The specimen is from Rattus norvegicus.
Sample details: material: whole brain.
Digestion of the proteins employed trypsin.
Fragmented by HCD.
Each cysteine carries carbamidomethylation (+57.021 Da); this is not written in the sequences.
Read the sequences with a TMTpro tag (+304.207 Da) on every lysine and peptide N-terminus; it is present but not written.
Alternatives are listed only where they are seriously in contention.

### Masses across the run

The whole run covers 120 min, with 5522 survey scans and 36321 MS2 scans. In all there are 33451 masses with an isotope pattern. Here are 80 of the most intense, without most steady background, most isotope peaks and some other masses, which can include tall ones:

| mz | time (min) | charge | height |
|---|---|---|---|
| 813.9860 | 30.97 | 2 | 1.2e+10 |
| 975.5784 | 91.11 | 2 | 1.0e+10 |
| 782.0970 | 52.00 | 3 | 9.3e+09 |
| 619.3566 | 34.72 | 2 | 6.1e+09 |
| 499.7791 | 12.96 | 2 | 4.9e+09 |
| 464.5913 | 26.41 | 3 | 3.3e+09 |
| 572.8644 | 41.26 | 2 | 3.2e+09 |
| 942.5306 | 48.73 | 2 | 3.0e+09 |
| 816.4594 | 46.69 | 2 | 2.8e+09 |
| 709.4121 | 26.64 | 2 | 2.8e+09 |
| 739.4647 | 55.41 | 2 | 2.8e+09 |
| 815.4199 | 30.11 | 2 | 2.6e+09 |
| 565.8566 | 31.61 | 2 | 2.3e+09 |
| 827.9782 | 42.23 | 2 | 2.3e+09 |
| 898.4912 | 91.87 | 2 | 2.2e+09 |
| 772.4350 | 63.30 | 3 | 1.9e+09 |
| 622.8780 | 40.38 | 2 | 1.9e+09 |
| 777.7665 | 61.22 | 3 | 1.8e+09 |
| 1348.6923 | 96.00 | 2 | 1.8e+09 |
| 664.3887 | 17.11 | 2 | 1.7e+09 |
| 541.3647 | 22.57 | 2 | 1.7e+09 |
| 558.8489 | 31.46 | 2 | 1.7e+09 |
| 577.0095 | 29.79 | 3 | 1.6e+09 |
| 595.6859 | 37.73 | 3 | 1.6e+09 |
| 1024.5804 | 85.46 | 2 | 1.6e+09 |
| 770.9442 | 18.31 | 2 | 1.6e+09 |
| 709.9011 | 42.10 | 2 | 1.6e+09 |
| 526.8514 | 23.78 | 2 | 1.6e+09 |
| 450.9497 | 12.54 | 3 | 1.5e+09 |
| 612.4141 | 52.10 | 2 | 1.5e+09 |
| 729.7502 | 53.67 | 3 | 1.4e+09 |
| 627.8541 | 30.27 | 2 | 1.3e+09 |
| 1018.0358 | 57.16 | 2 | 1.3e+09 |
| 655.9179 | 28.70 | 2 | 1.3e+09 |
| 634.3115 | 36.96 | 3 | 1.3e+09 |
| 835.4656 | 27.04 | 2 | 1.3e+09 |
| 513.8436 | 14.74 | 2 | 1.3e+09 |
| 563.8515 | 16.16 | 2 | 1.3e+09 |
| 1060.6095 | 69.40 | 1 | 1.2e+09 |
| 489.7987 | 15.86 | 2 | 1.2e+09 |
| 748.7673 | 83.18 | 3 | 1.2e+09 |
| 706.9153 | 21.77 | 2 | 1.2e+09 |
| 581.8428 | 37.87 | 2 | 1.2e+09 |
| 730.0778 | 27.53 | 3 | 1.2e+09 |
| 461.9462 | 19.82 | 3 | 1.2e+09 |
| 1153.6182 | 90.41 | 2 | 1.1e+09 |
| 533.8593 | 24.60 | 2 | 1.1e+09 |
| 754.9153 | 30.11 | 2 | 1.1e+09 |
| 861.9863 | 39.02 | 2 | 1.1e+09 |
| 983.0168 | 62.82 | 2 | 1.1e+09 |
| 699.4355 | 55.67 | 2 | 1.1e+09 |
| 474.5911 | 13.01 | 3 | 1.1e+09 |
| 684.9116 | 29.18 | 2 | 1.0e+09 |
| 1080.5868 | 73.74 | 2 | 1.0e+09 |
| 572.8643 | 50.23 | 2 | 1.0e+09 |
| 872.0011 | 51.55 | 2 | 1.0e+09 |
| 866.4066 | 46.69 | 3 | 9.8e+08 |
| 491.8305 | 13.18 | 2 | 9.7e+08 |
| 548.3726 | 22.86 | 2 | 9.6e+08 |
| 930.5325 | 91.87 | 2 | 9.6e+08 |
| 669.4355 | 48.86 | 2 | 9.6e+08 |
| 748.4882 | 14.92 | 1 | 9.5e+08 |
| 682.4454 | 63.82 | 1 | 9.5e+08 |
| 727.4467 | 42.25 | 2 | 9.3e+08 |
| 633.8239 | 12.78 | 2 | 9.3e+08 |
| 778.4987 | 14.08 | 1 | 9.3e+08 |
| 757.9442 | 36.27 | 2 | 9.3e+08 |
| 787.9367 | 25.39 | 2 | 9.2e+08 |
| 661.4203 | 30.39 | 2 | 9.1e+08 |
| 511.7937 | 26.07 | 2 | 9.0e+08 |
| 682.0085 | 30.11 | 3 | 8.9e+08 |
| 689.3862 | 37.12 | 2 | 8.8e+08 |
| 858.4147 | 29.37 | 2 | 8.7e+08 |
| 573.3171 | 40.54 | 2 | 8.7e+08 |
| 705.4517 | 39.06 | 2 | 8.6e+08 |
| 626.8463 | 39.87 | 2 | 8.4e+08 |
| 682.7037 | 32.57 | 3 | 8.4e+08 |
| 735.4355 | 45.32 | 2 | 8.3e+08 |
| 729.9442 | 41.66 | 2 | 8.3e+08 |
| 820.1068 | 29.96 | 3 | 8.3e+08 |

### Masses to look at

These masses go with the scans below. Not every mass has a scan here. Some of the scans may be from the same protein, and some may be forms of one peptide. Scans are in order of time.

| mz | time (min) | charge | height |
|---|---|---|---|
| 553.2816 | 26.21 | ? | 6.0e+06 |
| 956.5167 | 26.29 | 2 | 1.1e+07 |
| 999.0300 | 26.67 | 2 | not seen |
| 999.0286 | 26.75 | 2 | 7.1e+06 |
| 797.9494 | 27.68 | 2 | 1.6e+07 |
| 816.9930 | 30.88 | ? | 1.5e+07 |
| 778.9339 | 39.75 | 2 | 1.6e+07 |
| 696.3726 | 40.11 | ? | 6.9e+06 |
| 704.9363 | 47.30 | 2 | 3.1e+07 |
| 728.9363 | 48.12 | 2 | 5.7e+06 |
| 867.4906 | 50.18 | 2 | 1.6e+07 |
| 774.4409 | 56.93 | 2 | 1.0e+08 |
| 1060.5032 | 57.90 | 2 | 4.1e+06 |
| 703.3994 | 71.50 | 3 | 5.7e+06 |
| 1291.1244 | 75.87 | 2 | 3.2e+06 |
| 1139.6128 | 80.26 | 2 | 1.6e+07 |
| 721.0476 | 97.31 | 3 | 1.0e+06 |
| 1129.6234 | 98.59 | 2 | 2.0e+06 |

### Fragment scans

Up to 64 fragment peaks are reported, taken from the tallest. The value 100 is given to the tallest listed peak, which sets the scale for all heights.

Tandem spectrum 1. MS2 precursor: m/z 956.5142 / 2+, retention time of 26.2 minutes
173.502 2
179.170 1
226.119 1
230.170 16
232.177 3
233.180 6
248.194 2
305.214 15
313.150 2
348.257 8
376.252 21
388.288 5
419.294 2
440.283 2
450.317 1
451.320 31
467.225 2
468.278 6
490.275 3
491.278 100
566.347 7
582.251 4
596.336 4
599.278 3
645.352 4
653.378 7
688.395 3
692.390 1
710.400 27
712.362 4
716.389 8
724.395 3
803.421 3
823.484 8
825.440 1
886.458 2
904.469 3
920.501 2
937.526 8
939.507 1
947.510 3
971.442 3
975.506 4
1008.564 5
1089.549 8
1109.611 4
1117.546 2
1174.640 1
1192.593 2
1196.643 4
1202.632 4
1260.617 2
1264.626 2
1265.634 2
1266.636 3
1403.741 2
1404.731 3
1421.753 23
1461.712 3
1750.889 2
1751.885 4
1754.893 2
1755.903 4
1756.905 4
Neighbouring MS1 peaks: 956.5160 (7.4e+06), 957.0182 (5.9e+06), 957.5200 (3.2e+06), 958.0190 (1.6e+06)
Call: ADPGASTANIGSDK
Match probability: 0.99
Ion assignments:
491.278  b2
451.320  y1
710.400  y4
1421.753  y12
376.252  b1
305.214  tag ion
823.484  y5
1089.549  b9
716.389  b5
937.526  y6
348.257  a1
653.378  y3
566.347  y2
1008.564  y7
1196.643  y9
1202.632  b10
645.352  b4
1109.611  y8
975.506  b8
688.395  a5
803.421  b6
904.469  b7
947.510  prec-H2O++
1404.731  y12-NH3
1461.712  b13
886.458  b7-H2O
920.501  y6-NH3
313.150  int(PGAS)
1403.741  y12-H2O
226.119  int(PGA)
692.390  y4-H2O
1174.640  a10

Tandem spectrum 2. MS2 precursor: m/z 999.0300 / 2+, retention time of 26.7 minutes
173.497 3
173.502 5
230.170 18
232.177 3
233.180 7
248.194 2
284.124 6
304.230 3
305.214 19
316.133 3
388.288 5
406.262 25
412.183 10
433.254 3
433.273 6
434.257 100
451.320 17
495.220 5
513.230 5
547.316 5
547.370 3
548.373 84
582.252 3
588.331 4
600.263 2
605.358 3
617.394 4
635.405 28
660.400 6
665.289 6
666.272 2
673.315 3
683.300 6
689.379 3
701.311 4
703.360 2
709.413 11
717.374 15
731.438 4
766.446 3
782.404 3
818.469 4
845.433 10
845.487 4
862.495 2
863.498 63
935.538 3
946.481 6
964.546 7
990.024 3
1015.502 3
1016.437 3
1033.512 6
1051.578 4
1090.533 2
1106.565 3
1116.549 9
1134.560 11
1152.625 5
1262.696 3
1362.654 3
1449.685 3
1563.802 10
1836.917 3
Call: EPGEQTSTPMSPK
Match probability: 0.99
Ion assignments:
434.257  b1
548.373  y2
863.498  y5
635.405  y3
406.262  a1
305.214  tag ion
451.320  y1
717.374  b4
1134.560  b8
1563.802  y12
845.433  b5
412.183  int(PGEQ)
1116.549  b8-H2O
964.546  y6
284.124  int(PGE)
946.481  b6
1033.512  b7
1152.625  y8
513.230  int(PGEQT)
1051.578  y7
588.331  b3
617.394  y3-H2O
845.487  y5-H2O
1362.654  b10
316.133  int(PMS)
1449.685  b11
766.446  y4
689.379  a4
1106.565  a8
990.024  prec-H2O++
1015.502  b7-H2O
782.404  y12++
600.263  int(PGEQTS)

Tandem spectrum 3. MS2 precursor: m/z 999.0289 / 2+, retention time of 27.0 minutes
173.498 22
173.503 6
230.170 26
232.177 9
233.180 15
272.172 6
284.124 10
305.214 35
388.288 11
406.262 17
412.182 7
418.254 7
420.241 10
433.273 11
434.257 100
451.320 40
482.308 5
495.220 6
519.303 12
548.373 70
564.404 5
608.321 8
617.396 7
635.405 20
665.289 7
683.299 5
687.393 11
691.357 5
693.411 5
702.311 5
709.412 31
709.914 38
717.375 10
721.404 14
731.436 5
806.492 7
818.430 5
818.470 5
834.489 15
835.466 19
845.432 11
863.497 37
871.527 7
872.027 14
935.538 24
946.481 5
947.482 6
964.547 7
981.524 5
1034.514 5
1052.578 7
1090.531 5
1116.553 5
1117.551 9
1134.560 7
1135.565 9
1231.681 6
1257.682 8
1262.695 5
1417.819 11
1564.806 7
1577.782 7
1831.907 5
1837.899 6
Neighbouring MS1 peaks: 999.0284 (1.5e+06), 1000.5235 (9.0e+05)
Same precursor as scan 2 and at about the same time. Recurring here: scan 2's b5, b6, b8, y1, y2, y3, y5 and y6.
Call: EPGEQTSTPMSPK
Match probability: 0.99
Ion assignments:
434.257  b1
548.373  y2
451.320  y1
863.497  y5
305.214  tag ion
635.405  y3
406.262  a1
845.432  b5
717.375  b4
284.124  int(PGE)
1135.565  b8 M+1
1134.560  b8
617.396  y3-H2O
412.182  int(PGEQ)
964.547  y6
947.482  b6 M+1
946.481  b6
1116.553  b8-H2O

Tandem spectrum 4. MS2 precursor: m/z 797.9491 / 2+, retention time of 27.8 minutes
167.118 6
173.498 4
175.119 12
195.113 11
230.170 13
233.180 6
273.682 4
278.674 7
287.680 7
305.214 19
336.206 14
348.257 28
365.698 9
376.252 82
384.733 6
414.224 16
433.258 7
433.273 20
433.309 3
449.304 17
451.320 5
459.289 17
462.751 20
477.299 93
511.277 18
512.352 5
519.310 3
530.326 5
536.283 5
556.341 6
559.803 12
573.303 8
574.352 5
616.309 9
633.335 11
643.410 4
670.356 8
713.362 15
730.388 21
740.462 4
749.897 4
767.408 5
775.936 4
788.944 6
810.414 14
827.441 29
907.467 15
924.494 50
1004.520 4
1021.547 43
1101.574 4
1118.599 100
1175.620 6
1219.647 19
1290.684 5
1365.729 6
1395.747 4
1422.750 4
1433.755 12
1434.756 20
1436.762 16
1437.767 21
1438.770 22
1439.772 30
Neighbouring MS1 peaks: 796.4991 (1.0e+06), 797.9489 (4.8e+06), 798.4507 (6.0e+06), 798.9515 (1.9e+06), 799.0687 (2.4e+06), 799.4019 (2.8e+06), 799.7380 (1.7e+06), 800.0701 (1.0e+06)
Call: ATPPPPPPPTYR
Match probability: 0.99
Ion assignments:
1118.599  y10
477.299  b2
376.252  b1
924.494  y8
1021.547  y9
827.441  y7
348.257  a1
730.388  y6
462.751  y8++
1219.647  y11
305.214  tag ion
511.277  y9++
459.289  b2-H2O
449.304  a2
414.224  y7++
713.362  y6-NH3
907.467  y8-NH3
810.414  y7-NH3
559.803  y10++
175.119  y1
195.113  int(PP)
633.335  y5
616.309  y5-NH3
365.698  y6++
788.944  prec-H2O++
167.118  int(PP-CO)
556.341  b3-H2O
574.352  b3
536.283  y4
1004.520  y9-NH3
1101.574  y10-NH3

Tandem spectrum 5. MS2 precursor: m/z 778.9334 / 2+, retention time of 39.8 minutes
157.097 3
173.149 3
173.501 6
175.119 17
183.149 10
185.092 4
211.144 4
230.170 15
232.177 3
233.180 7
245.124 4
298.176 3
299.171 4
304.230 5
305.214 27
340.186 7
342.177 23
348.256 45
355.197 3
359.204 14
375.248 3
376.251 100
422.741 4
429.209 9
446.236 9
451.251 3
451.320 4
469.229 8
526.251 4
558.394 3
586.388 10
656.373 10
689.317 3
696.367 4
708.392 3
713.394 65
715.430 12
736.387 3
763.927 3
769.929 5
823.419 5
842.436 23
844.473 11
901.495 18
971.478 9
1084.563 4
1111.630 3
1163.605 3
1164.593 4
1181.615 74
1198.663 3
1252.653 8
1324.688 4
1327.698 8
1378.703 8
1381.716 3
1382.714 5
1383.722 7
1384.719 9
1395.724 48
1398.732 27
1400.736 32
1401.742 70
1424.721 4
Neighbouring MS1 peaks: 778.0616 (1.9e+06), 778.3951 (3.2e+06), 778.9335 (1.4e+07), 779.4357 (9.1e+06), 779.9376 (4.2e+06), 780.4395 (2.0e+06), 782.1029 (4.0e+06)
Call: APLEEGPLSPSR
Match probability: 0.99
Ion assignments:
376.251  b1
1181.615  y11
713.394  y7
348.256  a1
305.214  tag ion
842.436  y8
342.177  y3-NH3
901.495  b6
175.119  y1
359.204  y3
715.430  b4
844.473  b5
183.149  int(PL-CO)
656.373  y6
586.388  b3
971.478  y9
446.236  y4
429.209  y4-NH3
469.229  int(PLEE)
340.186  int(PLE)
769.929  prec-H2O++
245.124  y2-NH3
1164.593  y11-NH3
1084.563  y10
185.092  int(SP)
696.367  y7-NH3
526.251  int(PLEEG)
211.144  int(PL)
355.197  int(GPLS)
1111.630  b8
298.176  int(PLS)
1198.663  b9
1163.605  y11-H2O
558.394  a3
157.097  int(SP-CO)

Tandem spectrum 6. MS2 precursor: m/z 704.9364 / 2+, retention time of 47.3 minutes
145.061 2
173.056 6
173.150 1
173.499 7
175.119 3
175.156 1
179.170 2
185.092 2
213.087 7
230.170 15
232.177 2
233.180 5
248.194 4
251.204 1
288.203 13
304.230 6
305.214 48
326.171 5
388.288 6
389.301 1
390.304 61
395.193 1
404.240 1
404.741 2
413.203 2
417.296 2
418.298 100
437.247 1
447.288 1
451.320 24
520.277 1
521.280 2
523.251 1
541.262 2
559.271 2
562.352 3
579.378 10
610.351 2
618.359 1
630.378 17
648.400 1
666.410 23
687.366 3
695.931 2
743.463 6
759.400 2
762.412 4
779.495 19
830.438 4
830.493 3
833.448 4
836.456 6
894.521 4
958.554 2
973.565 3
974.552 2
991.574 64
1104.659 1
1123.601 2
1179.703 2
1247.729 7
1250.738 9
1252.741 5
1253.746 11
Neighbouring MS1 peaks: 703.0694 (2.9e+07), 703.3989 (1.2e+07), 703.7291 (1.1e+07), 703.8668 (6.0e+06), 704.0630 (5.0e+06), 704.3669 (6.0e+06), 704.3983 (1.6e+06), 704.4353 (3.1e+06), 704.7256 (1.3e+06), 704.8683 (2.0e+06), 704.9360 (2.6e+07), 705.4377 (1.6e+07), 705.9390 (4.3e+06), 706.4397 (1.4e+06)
Call: IPDISQK
Match probability: 0.99
Ion assignments:
418.298  b1
991.574  y6
390.304  a1
305.214  tag ion
451.320  y1
666.410  y3
779.495  y4
630.378  b3
579.378  y2
213.087  int(PD)
743.463  b4
326.171  int(PDI)
894.521  y5
562.352  y2-NH3
830.493  b5
973.565  y6-H2O
541.262  int(PDISQ)
413.203  int(PDIS)
974.552  y6-NH3
185.092  int(PD-CO)
695.931  prec-H2O++
958.554  b6
648.400  y3-H2O

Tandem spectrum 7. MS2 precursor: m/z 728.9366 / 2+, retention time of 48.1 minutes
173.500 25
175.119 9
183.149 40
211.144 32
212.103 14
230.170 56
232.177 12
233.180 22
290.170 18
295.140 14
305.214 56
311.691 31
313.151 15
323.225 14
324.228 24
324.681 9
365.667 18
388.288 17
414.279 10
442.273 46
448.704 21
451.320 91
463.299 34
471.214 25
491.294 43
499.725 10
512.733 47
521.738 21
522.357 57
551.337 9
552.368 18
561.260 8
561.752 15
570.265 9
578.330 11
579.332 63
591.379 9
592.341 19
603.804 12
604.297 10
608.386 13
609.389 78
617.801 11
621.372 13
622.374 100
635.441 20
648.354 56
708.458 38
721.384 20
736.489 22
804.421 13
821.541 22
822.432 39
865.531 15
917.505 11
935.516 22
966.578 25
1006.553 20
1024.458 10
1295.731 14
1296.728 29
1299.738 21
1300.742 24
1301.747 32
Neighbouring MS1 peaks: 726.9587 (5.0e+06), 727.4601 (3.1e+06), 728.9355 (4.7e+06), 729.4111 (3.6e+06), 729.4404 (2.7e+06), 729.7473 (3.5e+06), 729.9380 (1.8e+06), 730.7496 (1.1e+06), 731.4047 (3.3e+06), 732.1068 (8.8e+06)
Call: WTETIAK
Match probability: 0.99
Ion assignments:
451.320  y1
522.357  y2
305.214  tag ion
491.294  b1
822.432  b4
463.299  a1
966.578  y6
935.516  b5
736.489  y4
721.384  b3
635.441  y3
1006.553  b6
592.341  b2
865.531  y5
804.421  b4-H2O
917.505  b5-H2O

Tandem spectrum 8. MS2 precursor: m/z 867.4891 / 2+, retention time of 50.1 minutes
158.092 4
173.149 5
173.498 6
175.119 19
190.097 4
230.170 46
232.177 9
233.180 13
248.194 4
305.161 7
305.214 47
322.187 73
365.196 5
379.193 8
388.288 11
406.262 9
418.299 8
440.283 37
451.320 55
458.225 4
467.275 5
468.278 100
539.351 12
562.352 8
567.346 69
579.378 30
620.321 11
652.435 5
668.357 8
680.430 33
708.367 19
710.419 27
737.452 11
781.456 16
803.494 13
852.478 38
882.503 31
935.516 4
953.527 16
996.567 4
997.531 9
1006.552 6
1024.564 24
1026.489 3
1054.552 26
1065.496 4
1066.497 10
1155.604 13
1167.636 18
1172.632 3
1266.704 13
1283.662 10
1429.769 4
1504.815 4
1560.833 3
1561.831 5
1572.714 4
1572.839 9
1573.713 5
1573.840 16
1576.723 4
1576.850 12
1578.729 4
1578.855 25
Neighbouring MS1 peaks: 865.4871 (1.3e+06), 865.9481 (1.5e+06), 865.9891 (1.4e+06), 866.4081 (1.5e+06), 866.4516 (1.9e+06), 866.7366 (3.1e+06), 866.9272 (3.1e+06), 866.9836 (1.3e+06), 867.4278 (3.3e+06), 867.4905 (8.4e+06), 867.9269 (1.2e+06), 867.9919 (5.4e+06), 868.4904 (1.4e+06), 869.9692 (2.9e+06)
Call: YVLGDTAMQK
Match probability: 0.99
Ion assignments:
468.278  b1
567.346  b2
451.320  y1
305.214  tag ion
852.478  b5
440.283  a1
680.430  b3
882.503  y5
579.378  y2
710.419  y3
1054.552  y7
1024.564  b7
1167.636  y8
953.527  b6
781.456  y4
1155.604  b8
1266.704  y9
539.351  a2
737.452  b4
1283.662  b9
997.531  y6
562.352  y2-NH3
1006.552  b7-H2O
652.435  a3
935.516  b6-H2O
996.567  a7

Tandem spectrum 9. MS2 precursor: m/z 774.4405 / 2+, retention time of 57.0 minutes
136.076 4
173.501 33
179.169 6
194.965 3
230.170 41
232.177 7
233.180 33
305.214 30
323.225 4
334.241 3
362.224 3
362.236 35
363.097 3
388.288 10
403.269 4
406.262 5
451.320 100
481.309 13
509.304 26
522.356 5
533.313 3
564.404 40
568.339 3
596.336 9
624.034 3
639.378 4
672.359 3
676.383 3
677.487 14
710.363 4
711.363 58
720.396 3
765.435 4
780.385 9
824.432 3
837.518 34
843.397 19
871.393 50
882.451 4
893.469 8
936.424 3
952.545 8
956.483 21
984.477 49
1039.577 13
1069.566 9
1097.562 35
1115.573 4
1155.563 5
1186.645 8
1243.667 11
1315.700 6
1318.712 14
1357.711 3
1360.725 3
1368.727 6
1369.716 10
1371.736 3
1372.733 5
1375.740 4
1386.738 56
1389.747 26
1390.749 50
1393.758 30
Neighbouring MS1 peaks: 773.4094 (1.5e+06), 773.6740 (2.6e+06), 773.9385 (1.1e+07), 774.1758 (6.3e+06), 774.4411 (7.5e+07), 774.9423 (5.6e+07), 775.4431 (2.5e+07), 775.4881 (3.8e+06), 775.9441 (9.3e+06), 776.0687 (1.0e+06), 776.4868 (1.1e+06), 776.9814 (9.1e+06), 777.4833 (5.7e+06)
Call: GFSDCLLK
Match probability: 0.99
Ion assignments:
451.320  y1
711.363  b4
871.393  b5
984.477  b6
564.404  y2
362.236  b1
1097.562  b7
837.518  y4
305.214  tag ion
509.304  b2
956.483  a6
843.397  a5
677.487  y3
1039.577  y6
481.309  a2
1069.566  a7
596.336  b3
952.545  y5
1186.645  y7
765.435  prec-H2O++
334.241  a1
363.097  int(SDC)
568.339  a3

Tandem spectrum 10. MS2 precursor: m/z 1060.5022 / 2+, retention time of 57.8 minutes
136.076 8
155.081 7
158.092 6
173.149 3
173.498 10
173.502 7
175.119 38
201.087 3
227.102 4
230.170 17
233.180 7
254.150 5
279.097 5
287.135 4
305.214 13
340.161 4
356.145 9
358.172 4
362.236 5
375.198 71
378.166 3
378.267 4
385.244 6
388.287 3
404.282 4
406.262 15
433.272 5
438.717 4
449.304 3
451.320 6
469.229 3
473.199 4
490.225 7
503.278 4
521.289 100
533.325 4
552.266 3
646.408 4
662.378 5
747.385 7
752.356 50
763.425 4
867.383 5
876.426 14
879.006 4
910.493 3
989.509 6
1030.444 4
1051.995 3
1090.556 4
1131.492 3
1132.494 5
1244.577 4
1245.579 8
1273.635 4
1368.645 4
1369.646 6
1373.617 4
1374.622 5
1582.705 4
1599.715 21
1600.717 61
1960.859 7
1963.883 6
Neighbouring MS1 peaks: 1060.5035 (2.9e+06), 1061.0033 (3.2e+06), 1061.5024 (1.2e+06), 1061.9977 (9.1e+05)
Call: TDPEELTYDYVDAER
Match probability: 0.99
Ion assignments:
521.289  b2
375.198  y3
752.356  y6
175.119  y1
1599.715  y13
406.262  b1
876.426  b5
305.214  tag ion
356.145  int(PEE)
136.076  Imm-Y
747.385  b4
490.225  y4
158.092  y1-NH3
1369.646  b9 M+1
989.509  b6
1374.622  y11 M+1
279.097  int(YD)
867.383  y7
1132.494  y9 M+1
1373.617  y11
287.135  y2-NH3
227.102  int(PE)
1244.577  y10
378.267  a1
473.199  y4-NH3
503.278  b2-H2O
1368.645  b9
358.172  y3-NH3
1090.556  b7
1030.444  y8
378.166  int(DYV)
201.087  int(AE)
1131.492  y9
469.229  int(PEEL)
1051.995  prec-NH3++

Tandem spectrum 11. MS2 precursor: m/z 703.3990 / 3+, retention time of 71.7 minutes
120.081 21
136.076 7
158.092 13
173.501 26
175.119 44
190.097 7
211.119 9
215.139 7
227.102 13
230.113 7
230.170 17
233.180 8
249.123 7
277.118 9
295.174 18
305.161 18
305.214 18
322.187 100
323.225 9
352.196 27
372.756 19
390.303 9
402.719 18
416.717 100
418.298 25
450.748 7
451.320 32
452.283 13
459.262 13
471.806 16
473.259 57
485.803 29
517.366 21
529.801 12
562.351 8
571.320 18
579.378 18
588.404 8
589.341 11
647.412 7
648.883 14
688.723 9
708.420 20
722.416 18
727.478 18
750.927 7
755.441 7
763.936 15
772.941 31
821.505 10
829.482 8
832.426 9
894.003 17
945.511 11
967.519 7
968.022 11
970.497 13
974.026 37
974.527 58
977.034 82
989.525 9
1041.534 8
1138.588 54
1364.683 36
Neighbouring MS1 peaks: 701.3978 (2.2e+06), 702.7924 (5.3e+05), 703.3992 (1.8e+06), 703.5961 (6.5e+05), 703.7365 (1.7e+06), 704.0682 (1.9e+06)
Call: LVARPEPATGFTLEFR
Match probability: 0.99
Ion assignments:
322.187  y2
1138.588  y10
175.119  y1
1364.683  y12
772.941  b12++
485.803  b6++
418.298  b1
517.366  b2
120.081  Imm-F
372.756  b4++
305.214  tag ion
722.416  b11++
305.161  y2-NH3
727.478  b4-NH3
894.003  b14++
763.936  b12-H2O++
648.883  b10++
227.102  int(PE)
158.092  y1-NH3
970.497  y8
277.118  int(EF)
390.303  a1
1041.534  y9
829.482  b13++
588.404  b3
230.113  int(ATG)
215.139  int(TL)
249.123  int(FT)

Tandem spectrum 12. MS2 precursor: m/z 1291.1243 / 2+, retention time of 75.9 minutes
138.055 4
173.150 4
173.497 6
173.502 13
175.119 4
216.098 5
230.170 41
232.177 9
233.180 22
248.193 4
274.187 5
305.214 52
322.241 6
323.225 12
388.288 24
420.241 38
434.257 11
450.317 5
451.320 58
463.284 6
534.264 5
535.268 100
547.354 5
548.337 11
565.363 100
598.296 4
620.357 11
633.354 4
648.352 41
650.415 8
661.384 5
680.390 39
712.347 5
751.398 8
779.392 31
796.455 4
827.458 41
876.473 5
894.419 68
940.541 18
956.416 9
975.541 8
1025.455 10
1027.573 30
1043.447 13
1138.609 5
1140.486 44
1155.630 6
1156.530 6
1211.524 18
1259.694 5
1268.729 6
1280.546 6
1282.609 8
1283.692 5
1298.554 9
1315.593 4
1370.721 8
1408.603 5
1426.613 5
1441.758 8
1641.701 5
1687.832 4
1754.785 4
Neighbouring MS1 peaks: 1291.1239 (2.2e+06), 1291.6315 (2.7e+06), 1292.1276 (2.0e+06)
Call: DDLMDMDASQQSLFDNK
Match probability: 0.99
Ion assignments:
535.268  b2
565.363  y2
894.419  b5
451.320  y1
305.214  tag ion
1140.486  b7
827.458  y4
648.352  b3
680.390  y3
420.241  b1
779.392  b4
1027.573  y6
1211.524  b8
940.541  y5
620.357  a3
548.337  y2-NH3
1025.455  b6
1298.554  b9
1441.758  y10
751.398  a4
1370.721  y9
1282.609  prec-NH3++
1280.546  b9-H2O
1155.630  y7
1426.613  b10
1641.701  b12
1138.609  y7-NH3
547.354  y2-H2O
1283.692  y8
1408.603  b10-H2O
216.098  int(SQ)
1687.832  y12
1754.785  b13

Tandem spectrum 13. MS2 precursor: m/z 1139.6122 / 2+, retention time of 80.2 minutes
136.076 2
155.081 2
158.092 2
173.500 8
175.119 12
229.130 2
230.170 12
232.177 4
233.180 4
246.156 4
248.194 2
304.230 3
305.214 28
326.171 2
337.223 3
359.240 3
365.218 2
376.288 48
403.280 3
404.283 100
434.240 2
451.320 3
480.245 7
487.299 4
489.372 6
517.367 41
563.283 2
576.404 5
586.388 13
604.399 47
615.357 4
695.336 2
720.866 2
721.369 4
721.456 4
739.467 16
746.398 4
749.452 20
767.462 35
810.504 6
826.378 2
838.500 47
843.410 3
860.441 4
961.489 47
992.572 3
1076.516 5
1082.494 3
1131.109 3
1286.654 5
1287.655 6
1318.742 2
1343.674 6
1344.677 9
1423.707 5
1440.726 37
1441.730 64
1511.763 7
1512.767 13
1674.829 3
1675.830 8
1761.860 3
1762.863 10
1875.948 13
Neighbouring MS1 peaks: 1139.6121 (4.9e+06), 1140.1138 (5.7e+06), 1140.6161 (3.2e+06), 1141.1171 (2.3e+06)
Call: VLSYAPGPLDTNMQQLAR
Match probability: 0.99
Ion assignments:
404.283  b1
1441.730  y13 M+1
376.288  a1
604.399  b3
838.500  b5
961.489  y8
517.367  b2
1440.726  y13
767.462  b4
305.214  tag ion
749.452  b4-H2O
739.467  a4
586.388  b3-H2O
175.119  y1
1344.677  y12 M+1
1511.763  y14
480.245  int(PGPLD)
1343.674  y12
810.504  a5
1287.655  y11 M+1
489.372  a2
576.404  a3
1286.654  y11
1423.707  y13-NH3
1076.516  y9
746.398  y6
487.299  y4
615.357  y5
860.441  y7
246.156  y2
1761.860  y16
359.240  y3
992.572  b7
1131.109  prec-NH3++
1674.829  y15
843.410  y7-NH3
326.171  int(PLD)
229.130  y2-NH3
158.092  y1-NH3
365.218  int(PGPL)
720.866  y13++
155.081  int(PG)
136.076  Imm-Y

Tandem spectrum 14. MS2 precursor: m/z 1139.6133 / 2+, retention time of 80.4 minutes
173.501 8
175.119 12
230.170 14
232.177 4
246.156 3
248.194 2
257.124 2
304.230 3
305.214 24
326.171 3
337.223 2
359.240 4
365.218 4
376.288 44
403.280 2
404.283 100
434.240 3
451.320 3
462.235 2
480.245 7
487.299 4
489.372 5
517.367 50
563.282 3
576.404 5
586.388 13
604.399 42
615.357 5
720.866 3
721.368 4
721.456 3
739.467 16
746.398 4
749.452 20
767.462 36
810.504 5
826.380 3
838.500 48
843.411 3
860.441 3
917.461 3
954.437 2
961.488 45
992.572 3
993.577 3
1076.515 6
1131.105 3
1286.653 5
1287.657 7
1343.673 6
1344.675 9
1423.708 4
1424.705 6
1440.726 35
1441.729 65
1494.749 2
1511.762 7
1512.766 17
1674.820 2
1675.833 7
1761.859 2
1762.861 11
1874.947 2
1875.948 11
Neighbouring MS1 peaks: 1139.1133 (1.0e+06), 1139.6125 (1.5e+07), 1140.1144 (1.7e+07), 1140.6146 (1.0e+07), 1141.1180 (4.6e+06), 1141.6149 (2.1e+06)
The same precursor as scan 13 and at about the same time. The peaks in common include scan 13's y9, y11, y12, y13, y13++, y14, y15 and y16.
Call: VLSYAPGPLDTNMQQLAR
Match probability: 0.99
Ion assignments:
404.283  b1
517.367  b2
838.500  b5
961.488  y8
376.288  a1
604.399  b3
767.462  b4
1440.726  y13
305.214  tag ion
749.452  b4-H2O
739.467  a4
586.388  b3-H2O
175.119  y1
1344.675  y12 M+1
480.245  int(PGPLD)
1511.762  y14
1287.657  y11 M+1
1343.673  y12
1076.515  y9
1424.705  y13-NH3 M+1
810.504  a5
576.404  a3
1286.653  y11
489.372  a2
615.357  y5
487.299  y4
746.398  y6
365.218  int(PGPL)
359.240  y3
1423.708  y13-NH3
721.368  y13++ M+1
326.171  int(PLD)
860.441  y7
843.411  y7-NH3
246.156  y2
993.577  b7 M+1
1131.105  prec-NH3++
992.572  b7
720.866  y13++
1674.820  y15
1761.859  y16
1494.749  y14-NH3
257.124  int(QQ)
1874.947  y17

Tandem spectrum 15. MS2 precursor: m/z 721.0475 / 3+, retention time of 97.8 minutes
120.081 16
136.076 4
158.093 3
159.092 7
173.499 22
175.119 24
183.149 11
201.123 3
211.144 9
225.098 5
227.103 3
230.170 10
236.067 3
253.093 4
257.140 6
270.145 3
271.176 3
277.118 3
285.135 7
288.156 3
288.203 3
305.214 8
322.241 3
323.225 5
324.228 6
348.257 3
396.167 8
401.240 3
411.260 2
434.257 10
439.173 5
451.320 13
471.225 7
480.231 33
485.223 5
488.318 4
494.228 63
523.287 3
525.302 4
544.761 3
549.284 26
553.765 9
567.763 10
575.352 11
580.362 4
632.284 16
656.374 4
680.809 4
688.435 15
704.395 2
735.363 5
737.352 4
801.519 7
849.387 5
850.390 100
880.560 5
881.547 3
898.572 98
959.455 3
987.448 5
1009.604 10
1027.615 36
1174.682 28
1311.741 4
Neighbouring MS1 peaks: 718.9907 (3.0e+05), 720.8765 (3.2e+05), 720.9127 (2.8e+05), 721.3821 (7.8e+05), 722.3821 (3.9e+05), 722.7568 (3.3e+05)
Call: EDWDHFEPLLSSLLR
Match probability: 0.99
Ion assignments:
850.390  b4
898.572  y8
494.228  b5++
1027.615  y9
1174.682  y10
549.284  b2
175.119  y1
632.284  b7++
120.081  Imm-F
688.435  y6
575.352  y5
183.149  int(PL-CO)
434.257  b1
1009.604  y9-H2O
567.763  b6++
211.144  int(PL)
305.214  tag ion
801.519  y7
159.092  Imm-W
285.135  int(HF)
324.228  int(PLL)
257.140  int(HF-CO)
735.363  b3
439.173  int(WDH)
987.448  b5
225.098  int(DH-CO)
880.560  y8-H2O
485.223  b5-H2O++
488.318  y4
737.352  b9++
253.093  int(DH)
680.809  b8++
656.374  y11++
1311.741  y11
201.123  int(LS)
959.455  a5
288.156  int(LSS)
271.176  y2-NH3
881.547  y8-NH3
288.203  y2
270.145  int(LSS-H2O)
158.093  y1-NH3
401.240  int(LLSS)
277.118  int(FE)
227.103  int(EP)
411.260  int(PLLS)

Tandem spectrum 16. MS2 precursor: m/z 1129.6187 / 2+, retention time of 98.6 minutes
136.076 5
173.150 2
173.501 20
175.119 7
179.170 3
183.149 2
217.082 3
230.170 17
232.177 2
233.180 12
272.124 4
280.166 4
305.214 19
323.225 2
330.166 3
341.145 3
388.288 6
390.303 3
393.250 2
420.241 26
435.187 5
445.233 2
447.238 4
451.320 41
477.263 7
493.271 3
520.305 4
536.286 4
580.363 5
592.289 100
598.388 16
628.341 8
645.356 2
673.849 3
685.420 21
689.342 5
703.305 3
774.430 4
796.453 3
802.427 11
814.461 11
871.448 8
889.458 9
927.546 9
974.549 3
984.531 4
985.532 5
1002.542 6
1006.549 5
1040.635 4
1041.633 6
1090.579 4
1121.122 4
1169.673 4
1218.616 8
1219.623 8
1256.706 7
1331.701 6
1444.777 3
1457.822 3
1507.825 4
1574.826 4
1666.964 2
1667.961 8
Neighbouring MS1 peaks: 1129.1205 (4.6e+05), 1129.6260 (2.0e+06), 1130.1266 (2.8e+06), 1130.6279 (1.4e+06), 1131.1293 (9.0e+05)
Call: DGDPLSISELLESFK
Match probability: 0.99
Ion assignments:
592.289  b3
451.320  y1
420.241  b1
685.420  y3
305.214  tag ion
598.388  y2
802.427  b5
814.461  y4
927.546  y5
889.458  b6
871.448  b6-H2O
1219.623  b9 M+1
1218.616  b9
1256.706  y8
477.263  b2
1331.701  b10
1002.542  b7
689.342  b4
1169.673  y7
774.430  a5
1040.635  y6
984.531  b7-H2O
796.453  y4-H2O
330.166  int(ISE)
974.549  a7
1444.777  b11
217.082  int(SE)
1666.964  y12

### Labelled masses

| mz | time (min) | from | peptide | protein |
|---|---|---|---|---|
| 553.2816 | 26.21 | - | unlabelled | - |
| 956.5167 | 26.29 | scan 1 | ADPGASTANIGSDK | Ccdc43 |
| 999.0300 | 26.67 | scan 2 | EPGEQTSTPMSPK | Htt |
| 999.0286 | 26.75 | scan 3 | EPGEQTSTPMSPK | Htt |
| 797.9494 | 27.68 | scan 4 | ATPPPPPPPTYR | Sgip1 |
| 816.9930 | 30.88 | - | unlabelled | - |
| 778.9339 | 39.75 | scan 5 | APLEEGPLSPSR | Rftn2 |
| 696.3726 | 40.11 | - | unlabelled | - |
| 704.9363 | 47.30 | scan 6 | IPDISQK | Sgip1 |
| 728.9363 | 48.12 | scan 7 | WTETIAK | Arap2 |
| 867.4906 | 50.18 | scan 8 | YVLGDTAMQK | Uba6 |
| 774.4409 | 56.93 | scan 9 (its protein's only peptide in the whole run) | GFSDCLLK | Nrn1 (rests on one peptide) |
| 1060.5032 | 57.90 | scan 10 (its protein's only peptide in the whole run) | TDPEELTYDYVDAER | Afap1l2 (rests on one peptide) |
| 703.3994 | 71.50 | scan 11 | LVARPEPATGFTLEFR | Fscn1 |
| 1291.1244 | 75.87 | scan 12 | DDLMDMDASQQSLFDNK | Hip1 |
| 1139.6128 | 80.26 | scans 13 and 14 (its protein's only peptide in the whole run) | VLSYAPGPLDTNMQQLAR | Spr (rests on one peptide) |
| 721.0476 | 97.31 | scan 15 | EDWDHFEPLLSSLLR | Pdpr |
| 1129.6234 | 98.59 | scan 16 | DGDPLSISELLESFK | Arap2 |

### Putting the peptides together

- Scans 4 and 6: 2 peptides of SH3-containing GRB2-like protein 3-interacting protein 1 (Sgip1, P0DJJ3). These scans cover residues 408-419 and 755-761 of its 827 residues.
- Scans 7 and 16: 2 peptides of ArfGAP with RhoGAP domain, ankyrin repeat and PH domain 2 (Arap2, A0ABK0LIB6). These scans cover residues 990-996 and 1149-1163 of its 1709 residues.